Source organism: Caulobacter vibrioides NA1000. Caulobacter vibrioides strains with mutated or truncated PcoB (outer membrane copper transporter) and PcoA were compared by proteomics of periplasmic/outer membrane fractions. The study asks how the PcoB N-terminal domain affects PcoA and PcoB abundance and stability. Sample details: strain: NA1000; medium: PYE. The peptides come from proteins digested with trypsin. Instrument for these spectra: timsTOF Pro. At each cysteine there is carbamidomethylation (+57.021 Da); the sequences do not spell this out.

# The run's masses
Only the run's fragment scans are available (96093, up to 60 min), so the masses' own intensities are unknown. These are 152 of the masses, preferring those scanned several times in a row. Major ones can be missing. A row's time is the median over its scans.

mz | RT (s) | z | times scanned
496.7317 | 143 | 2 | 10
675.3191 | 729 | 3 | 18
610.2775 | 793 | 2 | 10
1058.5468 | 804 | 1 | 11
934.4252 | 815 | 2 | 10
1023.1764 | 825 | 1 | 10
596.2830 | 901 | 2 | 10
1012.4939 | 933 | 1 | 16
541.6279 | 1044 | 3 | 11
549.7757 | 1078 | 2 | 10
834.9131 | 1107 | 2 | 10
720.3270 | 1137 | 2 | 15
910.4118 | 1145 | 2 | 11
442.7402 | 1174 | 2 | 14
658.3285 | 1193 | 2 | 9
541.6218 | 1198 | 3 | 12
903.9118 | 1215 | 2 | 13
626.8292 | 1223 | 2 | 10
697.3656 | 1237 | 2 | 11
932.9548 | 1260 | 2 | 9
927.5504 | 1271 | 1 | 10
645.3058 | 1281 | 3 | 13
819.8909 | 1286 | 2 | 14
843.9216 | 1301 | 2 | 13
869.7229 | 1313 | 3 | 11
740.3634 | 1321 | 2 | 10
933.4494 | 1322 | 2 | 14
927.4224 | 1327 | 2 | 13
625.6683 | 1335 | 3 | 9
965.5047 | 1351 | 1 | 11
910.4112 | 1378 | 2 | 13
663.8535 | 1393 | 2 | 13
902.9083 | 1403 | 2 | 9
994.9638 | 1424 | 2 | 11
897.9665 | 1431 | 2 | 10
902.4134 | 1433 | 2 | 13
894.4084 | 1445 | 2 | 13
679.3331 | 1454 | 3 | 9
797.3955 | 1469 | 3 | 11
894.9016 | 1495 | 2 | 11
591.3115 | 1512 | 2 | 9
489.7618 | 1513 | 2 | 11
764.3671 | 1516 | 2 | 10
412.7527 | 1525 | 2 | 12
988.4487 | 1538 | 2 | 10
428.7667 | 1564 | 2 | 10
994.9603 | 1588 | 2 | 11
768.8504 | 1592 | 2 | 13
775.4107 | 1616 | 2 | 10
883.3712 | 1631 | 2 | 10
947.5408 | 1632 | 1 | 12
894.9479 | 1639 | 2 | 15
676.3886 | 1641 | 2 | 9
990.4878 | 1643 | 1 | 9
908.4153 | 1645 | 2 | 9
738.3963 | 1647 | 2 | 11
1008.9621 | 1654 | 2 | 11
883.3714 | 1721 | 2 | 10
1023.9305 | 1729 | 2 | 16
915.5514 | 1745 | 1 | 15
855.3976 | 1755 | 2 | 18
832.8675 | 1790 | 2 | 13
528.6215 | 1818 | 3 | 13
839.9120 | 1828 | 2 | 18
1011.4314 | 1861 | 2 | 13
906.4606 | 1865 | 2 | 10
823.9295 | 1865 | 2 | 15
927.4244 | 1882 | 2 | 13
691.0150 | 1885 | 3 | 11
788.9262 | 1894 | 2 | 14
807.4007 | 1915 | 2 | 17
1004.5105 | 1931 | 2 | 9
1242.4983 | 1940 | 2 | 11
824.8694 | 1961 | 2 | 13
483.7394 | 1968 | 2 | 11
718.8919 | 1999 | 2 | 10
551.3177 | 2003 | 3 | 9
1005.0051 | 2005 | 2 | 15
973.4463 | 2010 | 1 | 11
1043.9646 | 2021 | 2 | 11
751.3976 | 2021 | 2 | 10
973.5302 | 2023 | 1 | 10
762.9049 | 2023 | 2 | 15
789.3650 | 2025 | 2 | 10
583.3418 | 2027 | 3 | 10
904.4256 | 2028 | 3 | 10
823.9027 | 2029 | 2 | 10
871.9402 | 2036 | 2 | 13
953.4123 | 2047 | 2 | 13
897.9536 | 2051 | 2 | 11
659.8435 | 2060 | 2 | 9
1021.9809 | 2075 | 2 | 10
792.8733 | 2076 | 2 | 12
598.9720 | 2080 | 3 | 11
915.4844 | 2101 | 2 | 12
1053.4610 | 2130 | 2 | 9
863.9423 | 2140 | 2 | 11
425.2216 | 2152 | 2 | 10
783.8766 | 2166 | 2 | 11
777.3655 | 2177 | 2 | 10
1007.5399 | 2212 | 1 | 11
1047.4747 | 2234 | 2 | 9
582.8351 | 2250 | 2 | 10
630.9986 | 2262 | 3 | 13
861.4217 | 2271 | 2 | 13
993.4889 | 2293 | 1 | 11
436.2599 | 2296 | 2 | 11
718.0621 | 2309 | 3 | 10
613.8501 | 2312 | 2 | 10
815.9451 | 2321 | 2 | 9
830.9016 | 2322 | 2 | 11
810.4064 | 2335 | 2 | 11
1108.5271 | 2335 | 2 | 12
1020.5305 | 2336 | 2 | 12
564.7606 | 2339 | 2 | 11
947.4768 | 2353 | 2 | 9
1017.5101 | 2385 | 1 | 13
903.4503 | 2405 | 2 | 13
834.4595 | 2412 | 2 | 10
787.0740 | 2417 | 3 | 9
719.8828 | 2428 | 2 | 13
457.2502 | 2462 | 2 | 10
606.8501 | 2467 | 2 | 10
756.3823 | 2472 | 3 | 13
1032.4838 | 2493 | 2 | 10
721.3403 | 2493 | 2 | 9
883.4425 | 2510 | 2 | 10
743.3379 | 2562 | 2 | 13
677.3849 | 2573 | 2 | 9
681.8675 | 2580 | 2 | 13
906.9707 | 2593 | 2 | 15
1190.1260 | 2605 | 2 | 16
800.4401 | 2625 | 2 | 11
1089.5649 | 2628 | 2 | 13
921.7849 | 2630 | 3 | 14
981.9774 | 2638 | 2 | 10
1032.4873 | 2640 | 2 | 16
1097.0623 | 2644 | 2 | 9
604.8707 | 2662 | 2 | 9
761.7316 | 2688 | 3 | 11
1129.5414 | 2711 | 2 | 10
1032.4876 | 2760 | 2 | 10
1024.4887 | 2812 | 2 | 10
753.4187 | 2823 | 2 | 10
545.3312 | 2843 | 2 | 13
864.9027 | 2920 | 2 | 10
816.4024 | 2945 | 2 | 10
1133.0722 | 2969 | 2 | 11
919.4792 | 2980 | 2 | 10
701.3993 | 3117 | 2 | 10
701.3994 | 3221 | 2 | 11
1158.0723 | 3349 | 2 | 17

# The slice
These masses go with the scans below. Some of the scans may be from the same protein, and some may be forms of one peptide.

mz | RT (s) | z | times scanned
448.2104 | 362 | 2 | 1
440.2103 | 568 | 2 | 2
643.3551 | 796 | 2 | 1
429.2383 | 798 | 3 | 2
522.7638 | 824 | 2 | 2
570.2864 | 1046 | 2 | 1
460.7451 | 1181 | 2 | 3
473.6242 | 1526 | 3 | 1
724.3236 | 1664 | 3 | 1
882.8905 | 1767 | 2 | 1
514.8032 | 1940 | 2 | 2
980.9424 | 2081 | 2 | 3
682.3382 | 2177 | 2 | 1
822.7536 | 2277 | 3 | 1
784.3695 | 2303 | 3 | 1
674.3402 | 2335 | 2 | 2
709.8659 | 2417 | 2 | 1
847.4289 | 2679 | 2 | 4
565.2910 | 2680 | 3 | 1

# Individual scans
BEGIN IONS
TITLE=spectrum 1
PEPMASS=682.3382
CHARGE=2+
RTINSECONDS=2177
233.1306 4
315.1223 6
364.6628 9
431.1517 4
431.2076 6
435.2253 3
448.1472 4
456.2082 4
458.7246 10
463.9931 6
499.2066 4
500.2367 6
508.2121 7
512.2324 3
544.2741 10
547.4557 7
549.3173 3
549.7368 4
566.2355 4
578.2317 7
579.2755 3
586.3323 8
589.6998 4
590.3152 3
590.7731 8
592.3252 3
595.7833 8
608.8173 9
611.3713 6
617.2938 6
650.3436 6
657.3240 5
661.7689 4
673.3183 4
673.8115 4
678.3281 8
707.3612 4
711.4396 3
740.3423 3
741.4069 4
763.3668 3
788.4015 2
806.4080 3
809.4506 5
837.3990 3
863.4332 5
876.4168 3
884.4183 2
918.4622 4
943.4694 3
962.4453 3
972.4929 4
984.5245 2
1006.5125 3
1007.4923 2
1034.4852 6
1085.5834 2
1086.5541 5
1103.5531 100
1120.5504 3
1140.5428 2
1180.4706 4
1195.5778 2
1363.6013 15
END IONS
Leading candidate: M(+15.99)IPGLEDAQFAR
Match probability: 90%
Protein: Methylenetetrahydrofolate--tRNA-(uracil-5-)-methyltransferase TrmFO (trmFO, Q9A566)
Ion assignments: 592.3252 -> y5 | 707.3612 -> y6 | 1006.5125 -> y9 | 1103.5531 -> y10 | 608.8173 -> y11^2 | 657.3240 -> b6 | 233.1306 -> a2 | 650.3436 -> precursor-64^2 | 673.8115 -> precursor-17^2

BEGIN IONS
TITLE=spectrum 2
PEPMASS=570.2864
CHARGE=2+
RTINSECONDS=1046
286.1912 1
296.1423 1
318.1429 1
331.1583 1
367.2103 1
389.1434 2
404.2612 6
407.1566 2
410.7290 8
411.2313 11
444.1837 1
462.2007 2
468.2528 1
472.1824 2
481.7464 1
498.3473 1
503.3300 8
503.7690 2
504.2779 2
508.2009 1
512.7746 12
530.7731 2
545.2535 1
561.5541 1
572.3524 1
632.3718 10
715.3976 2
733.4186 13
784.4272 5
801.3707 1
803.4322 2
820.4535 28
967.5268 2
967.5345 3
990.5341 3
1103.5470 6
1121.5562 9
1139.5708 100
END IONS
Leading candidate: DGFSTEVTKR
Match probability: 99%
Protein: Methylenetetrahydrofolate--tRNA-(uracil-5-)-methyltransferase TrmFO (trmFO, Q9A566)
Ion assignments: 404.2612 -> y3 | 503.3300 -> y4 | 632.3718 -> y5 | 733.4186 -> y6 | 367.2103 -> y6^2 | 820.4535 -> y7 | 410.7290 -> y7^2 | 967.5268 -> y8 | 512.7746 -> y9^2 | 407.1566 -> b4 | 508.2009 -> b5 | 803.4322 -> y7-17 | 503.7690 -> y9-18^2 | 389.1434 -> b4-18 | 1139.5708 -> precursor

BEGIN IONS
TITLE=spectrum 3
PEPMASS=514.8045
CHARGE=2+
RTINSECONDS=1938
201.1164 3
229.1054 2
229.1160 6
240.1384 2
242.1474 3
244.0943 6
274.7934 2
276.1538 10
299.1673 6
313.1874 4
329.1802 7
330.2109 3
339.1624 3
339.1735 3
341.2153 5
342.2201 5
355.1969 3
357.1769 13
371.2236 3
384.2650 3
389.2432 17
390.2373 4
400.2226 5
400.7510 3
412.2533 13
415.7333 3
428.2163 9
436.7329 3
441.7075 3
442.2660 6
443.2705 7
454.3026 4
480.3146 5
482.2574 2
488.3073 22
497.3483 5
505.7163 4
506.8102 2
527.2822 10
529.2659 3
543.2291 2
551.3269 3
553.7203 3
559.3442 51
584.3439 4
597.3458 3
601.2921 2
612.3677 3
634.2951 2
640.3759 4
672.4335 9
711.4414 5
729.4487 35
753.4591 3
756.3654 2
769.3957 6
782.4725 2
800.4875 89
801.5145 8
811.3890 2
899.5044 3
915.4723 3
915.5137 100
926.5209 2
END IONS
Leading candidate: IDAGIAVIEK
Match probability: 99%
Protein: 3-hydroxybutyryl-CoA dehydrogenase (CCNA_00752, A0A0H3C7Q1)
Ion assignments: 276.1538 -> y2 | 389.2432 -> y3 | 488.3073 -> y4 | 559.3442 -> y5 | 672.4335 -> y6 | 729.4487 -> y7 | 800.4875 -> y8 | 400.7510 -> y8^2 | 915.5137 -> y9 | 229.1160 -> b2 | 357.1769 -> b4 | 640.3759 -> b7 | 753.4591 -> b8 | 371.2236 -> y3-18 | 711.4414 -> y7-18 | 782.4725 -> y8-18 | 339.1624 -> b4-18 | 329.1802 -> a4 | 612.3677 -> a7 | 244.0943 -> int. DAG | 313.1874 -> int. AGIA | 341.2153 -> int. GIAV

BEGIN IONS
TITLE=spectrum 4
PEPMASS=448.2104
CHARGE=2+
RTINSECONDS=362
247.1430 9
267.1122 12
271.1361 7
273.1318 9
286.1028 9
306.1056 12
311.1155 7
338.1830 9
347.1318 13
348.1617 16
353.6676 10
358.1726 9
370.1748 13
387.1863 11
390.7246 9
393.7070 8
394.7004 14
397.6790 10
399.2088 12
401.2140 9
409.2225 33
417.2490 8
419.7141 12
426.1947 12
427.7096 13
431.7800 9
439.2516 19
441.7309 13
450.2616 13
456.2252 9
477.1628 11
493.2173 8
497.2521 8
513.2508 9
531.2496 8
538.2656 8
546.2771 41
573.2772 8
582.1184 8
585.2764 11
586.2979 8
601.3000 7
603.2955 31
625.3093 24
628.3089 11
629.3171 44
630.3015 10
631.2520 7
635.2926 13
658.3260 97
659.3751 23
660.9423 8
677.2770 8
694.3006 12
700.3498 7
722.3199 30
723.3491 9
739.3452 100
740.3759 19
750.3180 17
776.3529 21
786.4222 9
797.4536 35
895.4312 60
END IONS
Leading candidate: TTM(+15.99)HAYR
Match probability: 90%
Protein: Aspartate--tRNA(Asp/Asn) ligase (aspS, A0A0H3C7V8)
Ion assignments: 338.1830 -> y2 | 409.2225 -> y3 | 546.2771 -> y4 | 397.6790 -> y6^2 | 629.3171 -> y5-64 | 776.3529 -> y6-18

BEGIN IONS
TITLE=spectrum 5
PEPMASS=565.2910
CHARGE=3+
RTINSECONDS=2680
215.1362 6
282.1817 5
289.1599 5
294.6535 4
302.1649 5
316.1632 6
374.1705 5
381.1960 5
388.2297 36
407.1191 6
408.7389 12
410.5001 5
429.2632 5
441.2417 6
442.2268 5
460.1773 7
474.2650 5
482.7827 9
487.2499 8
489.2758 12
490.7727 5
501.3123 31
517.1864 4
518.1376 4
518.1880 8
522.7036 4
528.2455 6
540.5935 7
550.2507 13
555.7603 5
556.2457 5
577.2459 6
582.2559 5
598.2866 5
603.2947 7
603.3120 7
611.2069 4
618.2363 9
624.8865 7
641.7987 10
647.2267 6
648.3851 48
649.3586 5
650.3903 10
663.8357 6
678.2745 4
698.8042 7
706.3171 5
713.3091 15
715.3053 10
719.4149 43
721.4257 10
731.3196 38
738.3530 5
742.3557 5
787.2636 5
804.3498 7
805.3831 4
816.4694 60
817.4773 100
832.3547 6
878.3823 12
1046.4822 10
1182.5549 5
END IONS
Leading candidate: ITSNAEDFPAFIVNR
Match probability: 99%
Protein: 3-hydroxybutyryl-CoA dehydrogenase (CCNA_00752, A0A0H3C7Q1)
Ion assignments: 289.1599 -> y2 | 388.2297 -> y3 | 501.3123 -> y4 | 648.3851 -> y5 | 719.4149 -> y6 | 816.4694 -> y7 | 408.7389 -> y7^2 | 215.1362 -> b2 | 487.2499 -> b5 | 731.3196 -> b7 | 878.3823 -> b8 | 1046.4822 -> b10 | 598.2866 -> b6-18 | 713.3091 -> b7-18 | 316.1632 -> int. FPA

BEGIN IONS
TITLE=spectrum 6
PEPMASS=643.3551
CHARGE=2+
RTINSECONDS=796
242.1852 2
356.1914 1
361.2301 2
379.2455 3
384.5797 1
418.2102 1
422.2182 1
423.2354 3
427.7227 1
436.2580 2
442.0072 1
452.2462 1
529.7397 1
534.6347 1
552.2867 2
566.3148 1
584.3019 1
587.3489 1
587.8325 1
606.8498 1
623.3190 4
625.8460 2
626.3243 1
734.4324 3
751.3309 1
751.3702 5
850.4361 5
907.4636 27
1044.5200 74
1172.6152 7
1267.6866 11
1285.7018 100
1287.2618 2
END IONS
Leading candidate: LKHGVQAETFR
Match probability: 99%
Protein: Methylenetetrahydrofolate--tRNA-(uracil-5-)-methyltransferase TrmFO (trmFO, Q9A566)
Ion assignments: 423.2354 -> y3 | 552.2867 -> y4 | 623.3190 -> y5 | 751.3702 -> y6 | 850.4361 -> y7 | 907.4636 -> y8 | 1044.5200 -> y9 | 1172.6152 -> y10 | 242.1852 -> b2 | 379.2455 -> b3 | 436.2580 -> b4 | 734.4324 -> b7 | 361.2301 -> b3-18 | 1285.7018 -> precursor | 356.1914 -> int. GVQA

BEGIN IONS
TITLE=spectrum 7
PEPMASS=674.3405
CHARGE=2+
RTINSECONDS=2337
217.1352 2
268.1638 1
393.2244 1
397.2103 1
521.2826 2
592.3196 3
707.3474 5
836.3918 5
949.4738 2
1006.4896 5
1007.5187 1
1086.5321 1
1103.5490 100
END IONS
Compared with scan 1, the neutral mass is about 16.00 Da lighter. Shared peaks include scan 1's y5, y6, y9 and y10.
Leading candidate: MIPGLEDAQFAR
Match probability: 99%
Protein: Methylenetetrahydrofolate--tRNA-(uracil-5-)-methyltransferase TrmFO (trmFO, Q9A566)
Ion assignments: 393.2244 -> y3 | 521.2826 -> y4 | 592.3196 -> y5 | 707.3474 -> y6 | 836.3918 -> y7 | 949.4738 -> y8 | 1006.4896 -> y9 | 1103.5490 -> y10 | 217.1352 -> a2 | 268.1638 -> int. IPG | 397.2103 -> int. PGLE

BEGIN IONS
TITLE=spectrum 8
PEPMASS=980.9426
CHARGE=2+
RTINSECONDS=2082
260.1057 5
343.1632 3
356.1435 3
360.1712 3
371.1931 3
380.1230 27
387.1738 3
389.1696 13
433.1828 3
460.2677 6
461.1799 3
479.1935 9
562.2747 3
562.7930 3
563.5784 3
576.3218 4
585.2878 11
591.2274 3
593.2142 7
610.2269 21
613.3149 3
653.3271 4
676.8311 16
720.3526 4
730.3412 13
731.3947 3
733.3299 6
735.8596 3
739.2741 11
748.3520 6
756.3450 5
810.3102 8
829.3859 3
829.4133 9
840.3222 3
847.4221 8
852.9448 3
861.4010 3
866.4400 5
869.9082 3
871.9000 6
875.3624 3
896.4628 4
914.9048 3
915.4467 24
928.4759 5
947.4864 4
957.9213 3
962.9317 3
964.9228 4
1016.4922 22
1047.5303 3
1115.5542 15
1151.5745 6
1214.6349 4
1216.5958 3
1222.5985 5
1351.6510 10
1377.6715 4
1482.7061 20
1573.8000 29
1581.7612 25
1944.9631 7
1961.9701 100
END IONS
Leading candidate: VITDAHQTDGLAEMVCSN
Match probability: 90%
Protein: Methylenetetrahydrofolate--tRNA-(uracil-5-)-methyltransferase TrmFO (trmFO, Q9A566)
Ion assignments: 380.1230 -> y3 | 479.1935 -> y4 | 610.2269 -> y5 | 739.2741 -> y6 | 810.3102 -> y7 | 866.4400 -> b8 | 1151.5745 -> b11 | 1222.5985 -> b12 | 1351.6510 -> b13 | 1482.7061 -> b14 | 1581.7612 -> b15 | 914.9048 -> b17^2 | 461.1799 -> y4-18 | 593.2142 -> y5-17 | 748.3520 -> b7-17 | 733.3299 -> b14-17^2 | 371.1931 -> int. GLAE

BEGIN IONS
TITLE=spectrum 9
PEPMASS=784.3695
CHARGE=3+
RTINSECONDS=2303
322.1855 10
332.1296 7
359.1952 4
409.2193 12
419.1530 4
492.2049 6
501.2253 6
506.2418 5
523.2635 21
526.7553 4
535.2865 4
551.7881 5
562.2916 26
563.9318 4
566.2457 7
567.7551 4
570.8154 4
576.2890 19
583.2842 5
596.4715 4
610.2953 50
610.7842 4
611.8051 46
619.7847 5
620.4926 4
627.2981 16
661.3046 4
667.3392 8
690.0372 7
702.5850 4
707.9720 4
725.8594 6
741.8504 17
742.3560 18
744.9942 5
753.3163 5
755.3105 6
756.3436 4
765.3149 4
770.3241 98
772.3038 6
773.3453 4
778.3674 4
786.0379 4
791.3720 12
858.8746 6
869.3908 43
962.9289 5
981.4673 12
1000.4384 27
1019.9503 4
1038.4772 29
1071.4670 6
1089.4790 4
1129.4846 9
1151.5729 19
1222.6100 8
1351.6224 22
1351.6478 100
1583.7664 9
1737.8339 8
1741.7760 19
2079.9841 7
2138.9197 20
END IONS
Compared with scan 8, the neutral mass is about 390.22 Da heavier. Shared peaks include scan 8's b11, b12 and b13. Moved by the same mass: that scan's y3 to 770.3241 (y6 here), y4 to 869.3908 (y7 here), y5 to 1000.4384 (y8 here), y6 to 1129.4846 (y9 here).
Leading candidate: VITDAHQTDGLAEMVCSNSFR
Match probability: 90%
Protein: Methylenetetrahydrofolate--tRNA-(uracil-5-)-methyltransferase TrmFO (trmFO, Q9A566)
Ion assignments: 322.1855 -> y2 | 409.2193 -> y3 | 523.2635 -> y4 | 610.2953 -> y5 | 770.3241 -> y6 | 869.3908 -> y7 | 1000.4384 -> y8 | 1129.4846 -> y9 | 2138.9197 -> y19 | 981.4673 -> b9 | 1038.4772 -> b10 | 1151.5729 -> b11 | 576.2890 -> b11^2 | 1222.6100 -> b12 | 611.8051 -> b12^2 | 1351.6478 -> b13 | 741.8504 -> b14^2 | 791.3720 -> b15^2 | 1741.7760 -> b16 | 506.2418 -> y4-17 | 492.2049 -> y8-17^2 | 962.9289 -> b18-18^2 | 778.3674 -> precursor-18^3 | 332.1296 -> int. AEM | 742.3560 -> b14^2 M+1

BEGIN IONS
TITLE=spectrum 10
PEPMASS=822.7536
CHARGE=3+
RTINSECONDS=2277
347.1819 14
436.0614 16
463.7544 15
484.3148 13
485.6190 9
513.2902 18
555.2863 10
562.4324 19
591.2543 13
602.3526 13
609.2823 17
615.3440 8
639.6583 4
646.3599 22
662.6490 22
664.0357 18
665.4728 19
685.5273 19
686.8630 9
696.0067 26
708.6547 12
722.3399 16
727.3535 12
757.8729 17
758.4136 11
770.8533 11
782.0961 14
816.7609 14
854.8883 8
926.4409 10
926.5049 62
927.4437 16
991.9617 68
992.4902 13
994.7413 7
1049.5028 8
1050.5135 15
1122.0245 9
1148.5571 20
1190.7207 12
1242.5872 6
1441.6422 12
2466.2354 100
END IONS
Leading candidate: LGSLIMSCADQHQVPAGGALAVDR
Match probability: 90%
Protein: Methylenetetrahydrofolate--tRNA-(uracil-5-)-methyltransferase TrmFO (trmFO, Q9A566)
Ion assignments: 758.4136 -> y8 | 926.5049 -> y10 | 463.7544 -> y10^2 | 513.2902 -> y11^2 | 926.4409 -> y18^2 | 991.9617 -> y19^2 | 1148.5571 -> y22^2 | 484.3148 -> b5 | 615.3440 -> b6 | 1441.6422 -> b13 | 770.8533 -> b14^2

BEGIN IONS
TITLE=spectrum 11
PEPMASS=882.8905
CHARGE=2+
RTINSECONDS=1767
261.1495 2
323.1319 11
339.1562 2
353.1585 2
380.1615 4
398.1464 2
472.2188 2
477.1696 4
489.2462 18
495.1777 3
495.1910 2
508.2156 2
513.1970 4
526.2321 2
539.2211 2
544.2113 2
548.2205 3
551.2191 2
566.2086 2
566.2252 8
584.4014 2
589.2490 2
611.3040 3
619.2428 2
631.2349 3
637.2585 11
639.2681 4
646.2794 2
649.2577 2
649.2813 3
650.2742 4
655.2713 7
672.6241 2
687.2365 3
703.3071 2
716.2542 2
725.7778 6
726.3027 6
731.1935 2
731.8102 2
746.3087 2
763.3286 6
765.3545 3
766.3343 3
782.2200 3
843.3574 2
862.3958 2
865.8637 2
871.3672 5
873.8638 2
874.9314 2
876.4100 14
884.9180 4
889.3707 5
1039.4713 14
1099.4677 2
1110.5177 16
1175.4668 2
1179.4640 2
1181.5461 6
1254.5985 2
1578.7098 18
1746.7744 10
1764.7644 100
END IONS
Leading candidate: EGPGGDAAAYINCPMNK
Match probability: 99%
Protein: Methylenetetrahydrofolate--tRNA-(uracil-5-)-methyltransferase TrmFO (trmFO, Q9A566)
Ion assignments: 489.2462 -> y4 | 649.2813 -> y5 | 763.3286 -> y6 | 876.4100 -> y7 | 1039.4713 -> y8 | 1110.5177 -> y9 | 1181.5461 -> y10 | 1578.7098 -> y15 | 513.1970 -> b6 | 655.2713 -> b8 | 726.3027 -> b9 | 889.3707 -> b10 | 472.2188 -> y4-17 | 323.1319 -> b4-18 | 380.1615 -> b5-18 | 566.2252 -> b7-18 | 637.2585 -> b8-18 | 871.3672 -> b10-18 | 1099.4677 -> b12-17 | 1764.7644 -> precursor

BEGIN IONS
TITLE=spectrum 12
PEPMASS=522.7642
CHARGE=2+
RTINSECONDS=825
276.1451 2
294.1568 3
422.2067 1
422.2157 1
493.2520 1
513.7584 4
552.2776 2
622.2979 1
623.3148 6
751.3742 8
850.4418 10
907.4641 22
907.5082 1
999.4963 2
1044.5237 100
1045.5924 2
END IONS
Relative to scan 6, the neutral mass is about 241.18 Da lighter. Shared peaks include that scan's y4, y5, y6, y7 and y8. Moved by the same mass: that scan's b7 to 493.2520 (b5 here).
Leading candidate: HGVQAETFR
Match probability: 99%
Protein: Methylenetetrahydrofolate--tRNA-(uracil-5-)-methyltransferase TrmFO (trmFO, Q9A566)
Ion assignments: 552.2776 -> y4 | 623.3148 -> y5 | 751.3742 -> y6 | 850.4418 -> y7 | 907.4641 -> y8 | 294.1568 -> b3 | 422.2157 -> b4 | 493.2520 -> b5 | 622.2979 -> b6 | 276.1451 -> b3-18 | 513.7584 -> precursor-18^2 | 1044.5237 -> precursor

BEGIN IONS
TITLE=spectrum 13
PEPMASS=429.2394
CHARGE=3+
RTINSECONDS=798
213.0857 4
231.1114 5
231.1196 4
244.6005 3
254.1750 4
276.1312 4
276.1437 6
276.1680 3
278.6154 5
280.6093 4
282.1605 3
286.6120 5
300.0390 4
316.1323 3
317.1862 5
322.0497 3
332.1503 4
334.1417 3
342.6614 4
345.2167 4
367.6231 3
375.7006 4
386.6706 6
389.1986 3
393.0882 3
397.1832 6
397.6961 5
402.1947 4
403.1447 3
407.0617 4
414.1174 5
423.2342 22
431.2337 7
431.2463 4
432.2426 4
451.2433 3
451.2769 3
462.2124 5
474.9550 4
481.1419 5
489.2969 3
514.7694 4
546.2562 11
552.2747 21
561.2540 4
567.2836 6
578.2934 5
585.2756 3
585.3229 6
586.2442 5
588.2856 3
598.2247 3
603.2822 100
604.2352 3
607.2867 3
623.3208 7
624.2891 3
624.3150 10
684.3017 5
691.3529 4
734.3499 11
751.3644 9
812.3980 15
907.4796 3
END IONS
The same neutral mass as scan 6, at another charge and at about the same time. The peaks in common include that scan's y3, y4, y5, y6 and y8.
Leading candidate: LKHGVQAETFR
Match probability: 99%
Protein: Methylenetetrahydrofolate--tRNA-(uracil-5-)-methyltransferase TrmFO (trmFO, Q9A566)
Ion assignments: 423.2342 -> y3 | 552.2747 -> y4 | 623.3208 -> y5 | 751.3644 -> y6 | 907.4796 -> y8 | 432.2426 -> b8^2 | 734.3499 -> y6-17 | 578.2934 -> y10-17^2

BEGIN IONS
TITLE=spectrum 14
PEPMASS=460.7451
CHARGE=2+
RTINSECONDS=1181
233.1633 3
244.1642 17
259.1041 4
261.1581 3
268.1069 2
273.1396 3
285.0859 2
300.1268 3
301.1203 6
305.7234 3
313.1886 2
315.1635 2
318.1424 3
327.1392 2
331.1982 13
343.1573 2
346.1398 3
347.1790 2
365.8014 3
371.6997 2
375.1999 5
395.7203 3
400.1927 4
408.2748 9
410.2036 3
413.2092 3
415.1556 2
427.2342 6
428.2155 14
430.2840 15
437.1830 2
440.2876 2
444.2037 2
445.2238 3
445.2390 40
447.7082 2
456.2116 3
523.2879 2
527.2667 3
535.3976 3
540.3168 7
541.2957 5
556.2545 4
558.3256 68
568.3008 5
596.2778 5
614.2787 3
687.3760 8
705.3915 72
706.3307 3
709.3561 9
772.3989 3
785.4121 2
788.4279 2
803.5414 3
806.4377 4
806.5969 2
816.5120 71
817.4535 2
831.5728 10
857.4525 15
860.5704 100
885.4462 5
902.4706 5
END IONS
Leading candidate: NTFINSPK
Match probability: 99%
Protein: Methylenetetrahydrofolate--tRNA-(uracil-5-)-methyltransferase TrmFO (trmFO, Q9A566)
Ion assignments: 244.1642 -> y2 | 331.1982 -> y3 | 445.2390 -> y4 | 558.3256 -> y5 | 705.3915 -> y6 | 806.4377 -> y7 | 313.1886 -> y3-18 | 427.2342 -> y4-18 | 428.2155 -> y4-17 | 540.3168 -> y5-18 | 541.2957 -> y5-17 | 687.3760 -> y6-18 | 788.4279 -> y7-18 | 346.1398 -> b3-17 | 233.1633 -> int. FI-28 | 261.1581 -> int. FI | 315.1635 -> int. INS | 375.1999 -> int. FIN

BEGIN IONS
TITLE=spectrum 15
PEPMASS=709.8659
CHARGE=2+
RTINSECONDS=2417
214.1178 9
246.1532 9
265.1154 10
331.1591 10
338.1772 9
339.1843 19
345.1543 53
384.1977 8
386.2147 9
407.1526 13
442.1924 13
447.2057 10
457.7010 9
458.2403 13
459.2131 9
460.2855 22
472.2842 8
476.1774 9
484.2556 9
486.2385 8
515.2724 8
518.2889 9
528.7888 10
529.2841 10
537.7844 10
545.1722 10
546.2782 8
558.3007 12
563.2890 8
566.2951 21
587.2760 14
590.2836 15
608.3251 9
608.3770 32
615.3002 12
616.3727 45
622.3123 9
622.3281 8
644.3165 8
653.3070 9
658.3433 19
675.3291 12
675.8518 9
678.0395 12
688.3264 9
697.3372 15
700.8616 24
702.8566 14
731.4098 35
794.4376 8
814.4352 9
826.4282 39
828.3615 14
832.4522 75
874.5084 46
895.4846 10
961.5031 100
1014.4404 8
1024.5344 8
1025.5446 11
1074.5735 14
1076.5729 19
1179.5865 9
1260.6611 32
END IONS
Leading candidate: TGWLETDGVTLAR
Match probability: 99%
Protein: FecR family protein (CCNA_01188, A0A0H3C6Q0)
Ion assignments: 246.1532 -> y2 | 460.2855 -> y4 | 616.3727 -> y6 | 731.4098 -> y7 | 832.4522 -> y8 | 961.5031 -> y9 | 1074.5735 -> y10 | 537.7844 -> y10^2 | 1260.6611 -> y11 | 345.1543 -> b3 | 458.2403 -> b4 | 587.2760 -> b5 | 688.3264 -> b6 | 814.4352 -> y8-18 | 528.7888 -> y10-18^2 | 529.2841 -> y10-17^2 | 622.3123 -> y11-17^2 | 700.8616 -> precursor-18^2

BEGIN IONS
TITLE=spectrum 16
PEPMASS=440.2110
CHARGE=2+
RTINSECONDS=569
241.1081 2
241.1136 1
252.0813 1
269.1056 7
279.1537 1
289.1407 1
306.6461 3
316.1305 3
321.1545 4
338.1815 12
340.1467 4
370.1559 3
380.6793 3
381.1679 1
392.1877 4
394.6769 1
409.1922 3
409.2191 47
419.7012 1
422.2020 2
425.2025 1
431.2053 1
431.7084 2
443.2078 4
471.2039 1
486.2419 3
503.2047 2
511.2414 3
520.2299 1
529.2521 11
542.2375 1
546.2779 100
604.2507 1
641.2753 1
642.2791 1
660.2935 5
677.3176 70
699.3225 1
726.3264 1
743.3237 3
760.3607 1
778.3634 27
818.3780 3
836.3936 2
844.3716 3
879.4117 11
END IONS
Compared with scan 4, the neutral mass is about 16.00 Da lighter. Shared peaks include that scan's y2, y3 and y4.
Leading candidate: TTMHAYR
Match probability: 99%
Protein: Aspartate--tRNA(Asp/Asn) ligase (aspS, A0A0H3C7V8)
Ion assignments: 338.1815 -> y2 | 409.2191 -> y3 | 546.2779 -> y4 | 677.3176 -> y5 | 778.3634 -> y6 | 471.2039 -> b4 | 542.2375 -> b5 | 321.1545 -> y2-17 | 392.1877 -> y3-17 | 529.2521 -> y4-17 | 660.2935 -> y5-17 | 760.3607 -> y6-18 | 380.6793 -> y6-18^2 | 316.1305 -> b3-18 | 443.2078 -> a4 | 431.2053 -> precursor-18^2 | 879.4117 -> precursor | 241.1136 -> int. MH-28 | 269.1056 -> int. MH | 370.1559 -> int. TMH | 503.2047 -> int. MHAY

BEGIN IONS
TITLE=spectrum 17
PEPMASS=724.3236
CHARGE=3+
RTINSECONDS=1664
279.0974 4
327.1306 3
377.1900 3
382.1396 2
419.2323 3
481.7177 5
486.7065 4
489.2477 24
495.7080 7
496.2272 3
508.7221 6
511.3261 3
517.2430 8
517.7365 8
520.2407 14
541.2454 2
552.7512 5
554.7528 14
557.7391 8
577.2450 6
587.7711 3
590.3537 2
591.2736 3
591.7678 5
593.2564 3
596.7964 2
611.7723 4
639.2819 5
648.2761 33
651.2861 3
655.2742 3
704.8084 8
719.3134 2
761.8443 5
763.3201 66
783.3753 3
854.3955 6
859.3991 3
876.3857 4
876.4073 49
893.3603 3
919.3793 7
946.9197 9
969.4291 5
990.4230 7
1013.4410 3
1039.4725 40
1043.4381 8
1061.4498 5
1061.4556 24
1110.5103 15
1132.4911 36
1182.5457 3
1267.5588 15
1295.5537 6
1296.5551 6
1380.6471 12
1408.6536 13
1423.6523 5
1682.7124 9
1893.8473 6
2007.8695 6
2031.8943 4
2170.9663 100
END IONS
Relative to scan 11, this peptide measures about 406.18 Da heavier. The peaks in common include scan 11's y4, y6, y7, y8 and y9. Shifted by that mass: that scan's b6 to 919.3793 (b9 here), b8 to 1061.4556 (b11 here), b9 to 1132.4911 (b12 here), b10 to 1295.5537 (b13 here).
Leading candidate: YDKEGPGGDAAAYINCPMNK
Match probability: 99%
Protein: Methylenetetrahydrofolate--tRNA-(uracil-5-)-methyltransferase TrmFO (trmFO, Q9A566)
Ion assignments: 489.2477 -> y4 | 763.3201 -> y6 | 876.4073 -> y7 | 1039.4725 -> y8 | 520.2407 -> y8^2 | 1110.5103 -> y9 | 591.2736 -> y10^2 | 946.9197 -> y18^2 | 2007.8695 -> y19 | 279.0974 -> b2 | 593.2564 -> b5 | 919.3793 -> b9 | 990.4230 -> b10 | 495.7080 -> b10^2 | 1061.4556 -> b11 | 1132.4911 -> b12 | 1295.5537 -> b13 | 648.2761 -> b13^2 | 1408.6536 -> b14 | 761.8443 -> b15^2 | 1682.7124 -> b16 | 486.7065 -> b10-18^2 | 1043.4381 -> b11-18 | 557.7391 -> b12-18^2 | 639.2819 -> b13-18^2 | 1267.5588 -> a13 | 1380.6471 -> a14 | 2170.9663 -> precursor | 327.1306 -> int. PGGD | 419.2323 -> int. AAYI | 1296.5551 -> b13 M+1

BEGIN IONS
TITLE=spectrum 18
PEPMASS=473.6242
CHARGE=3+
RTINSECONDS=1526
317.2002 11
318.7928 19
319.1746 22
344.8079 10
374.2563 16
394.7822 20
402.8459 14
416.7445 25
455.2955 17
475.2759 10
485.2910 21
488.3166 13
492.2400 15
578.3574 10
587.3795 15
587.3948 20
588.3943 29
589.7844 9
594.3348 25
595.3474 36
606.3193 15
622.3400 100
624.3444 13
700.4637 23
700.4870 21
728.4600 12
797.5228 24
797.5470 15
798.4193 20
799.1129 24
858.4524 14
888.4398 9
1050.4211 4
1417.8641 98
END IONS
Leading candidate: RLSQHPLVTIVR
Match probability: 90%
Protein: Methylenetetrahydrofolate--tRNA-(uracil-5-)-methyltransferase TrmFO (trmFO, Q9A566)
Ion assignments: 488.3166 -> y4 | 587.3948 -> y5 | 700.4637 -> y6 | 797.5228 -> y7 | 485.2910 -> b4 | 622.3400 -> b5 | 416.7445 -> b7^2

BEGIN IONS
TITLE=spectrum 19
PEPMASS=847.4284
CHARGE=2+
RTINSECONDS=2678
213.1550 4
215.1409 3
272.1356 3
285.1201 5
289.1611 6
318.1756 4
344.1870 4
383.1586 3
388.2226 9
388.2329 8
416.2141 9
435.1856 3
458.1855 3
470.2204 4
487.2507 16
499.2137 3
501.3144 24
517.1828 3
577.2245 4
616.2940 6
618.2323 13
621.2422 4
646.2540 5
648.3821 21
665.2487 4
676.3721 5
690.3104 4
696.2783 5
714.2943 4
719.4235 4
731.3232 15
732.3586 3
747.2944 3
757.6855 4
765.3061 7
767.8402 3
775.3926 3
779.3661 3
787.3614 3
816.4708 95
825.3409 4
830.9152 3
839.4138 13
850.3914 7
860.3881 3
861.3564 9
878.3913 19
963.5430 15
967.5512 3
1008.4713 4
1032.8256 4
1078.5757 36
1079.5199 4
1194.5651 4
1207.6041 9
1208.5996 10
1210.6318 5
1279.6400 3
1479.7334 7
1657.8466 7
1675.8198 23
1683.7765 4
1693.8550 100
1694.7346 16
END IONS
The same neutral mass as scan 5, in a different charge state and at about the same time. Recurring here: scan 5's b7, b8, y2, y3, y4, y5, y6 and y7.
Leading candidate: ITSNAEDFPAFIVNR
Match probability: 99%
Protein: 3-hydroxybutyryl-CoA dehydrogenase (CCNA_00752, A0A0H3C7Q1)
Ion assignments: 289.1611 -> y2 | 388.2329 -> y3 | 501.3144 -> y4 | 648.3821 -> y5 | 719.4235 -> y6 | 816.4708 -> y7 | 963.5430 -> y8 | 1078.5757 -> y9 | 1207.6041 -> y10 | 1479.7334 -> y13 | 215.1409 -> b2 | 416.2141 -> b4 | 487.2507 -> b5 | 616.2940 -> b6 | 731.3232 -> b7 | 878.3913 -> b8 | 272.1356 -> y2-17 | 470.2204 -> b5-17 | 714.2943 -> b7-17 | 860.3881 -> b8-18 | 861.3564 -> b8-17 | 388.2226 -> a4 | 850.3914 -> a8 | 1693.8550 -> precursor | 1208.5996 -> y10 M+1

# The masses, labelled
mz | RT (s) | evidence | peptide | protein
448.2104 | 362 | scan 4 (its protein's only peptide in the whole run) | TTM(+15.99)HAYR | aspS (rests on one peptide)
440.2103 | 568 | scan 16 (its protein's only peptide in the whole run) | TTMHAYR | aspS (rests on one peptide)
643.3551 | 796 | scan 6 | LKHGVQAETFR | trmFO
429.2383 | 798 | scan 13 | LKHGVQAETFR | trmFO
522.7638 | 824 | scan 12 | HGVQAETFR | trmFO
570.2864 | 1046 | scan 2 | DGFSTEVTKR | trmFO
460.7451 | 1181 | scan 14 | NTFINSPK | trmFO
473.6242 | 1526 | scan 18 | RLSQHPLVTIVR | trmFO
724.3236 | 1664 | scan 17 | YDKEGPGGDAAAYINCPMNK | trmFO
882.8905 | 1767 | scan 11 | EGPGGDAAAYINCPMNK | trmFO
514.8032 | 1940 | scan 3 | IDAGIAVIEK | 3-hydroxybutyryl-CoA dehydrogenase (A0A0H3C7Q1)
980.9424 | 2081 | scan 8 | VITDAHQTDGLAEMVCSN | trmFO
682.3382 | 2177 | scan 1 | M(+15.99)IPGLEDAQFAR | trmFO
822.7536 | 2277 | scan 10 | LGSLIMSCADQHQVPAGGALAVDR | trmFO
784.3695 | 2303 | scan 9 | VITDAHQTDGLAEMVCSNSFR | trmFO
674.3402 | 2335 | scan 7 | MIPGLEDAQFAR | trmFO
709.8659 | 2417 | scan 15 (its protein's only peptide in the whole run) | TGWLETDGVTLAR | FecR family protein (A0A0H3C6Q0) (rests on one peptide)
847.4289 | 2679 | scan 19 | ITSNAEDFPAFIVNR | 3-hydroxybutyryl-CoA dehydrogenase (A0A0H3C7Q1)
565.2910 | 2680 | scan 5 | ITSNAEDFPAFIVNR | 3-hydroxybutyryl-CoA dehydrogenase (A0A0H3C7Q1)

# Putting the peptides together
- Scans 1, 2, 6, 7, 8, 9, 10, 11, 12, 13, 14, 17 and 18: 11 peptides of Methylenetetrahydrofolate--tRNA-(uracil-5-)-methyltransferase TrmFO (trmFO, Q9A566). These scans cover residues 47-67, 86-130, 200-219, 308-330 and 337-344 of its 474 residues.
- Scans 3, 5 and 19: 2 peptides of 3-hydroxybutyryl-CoA dehydrogenase (CCNA_00752, A0A0H3C7Q1). These scans cover residues 40-49 and 178-192 of its 292 residues.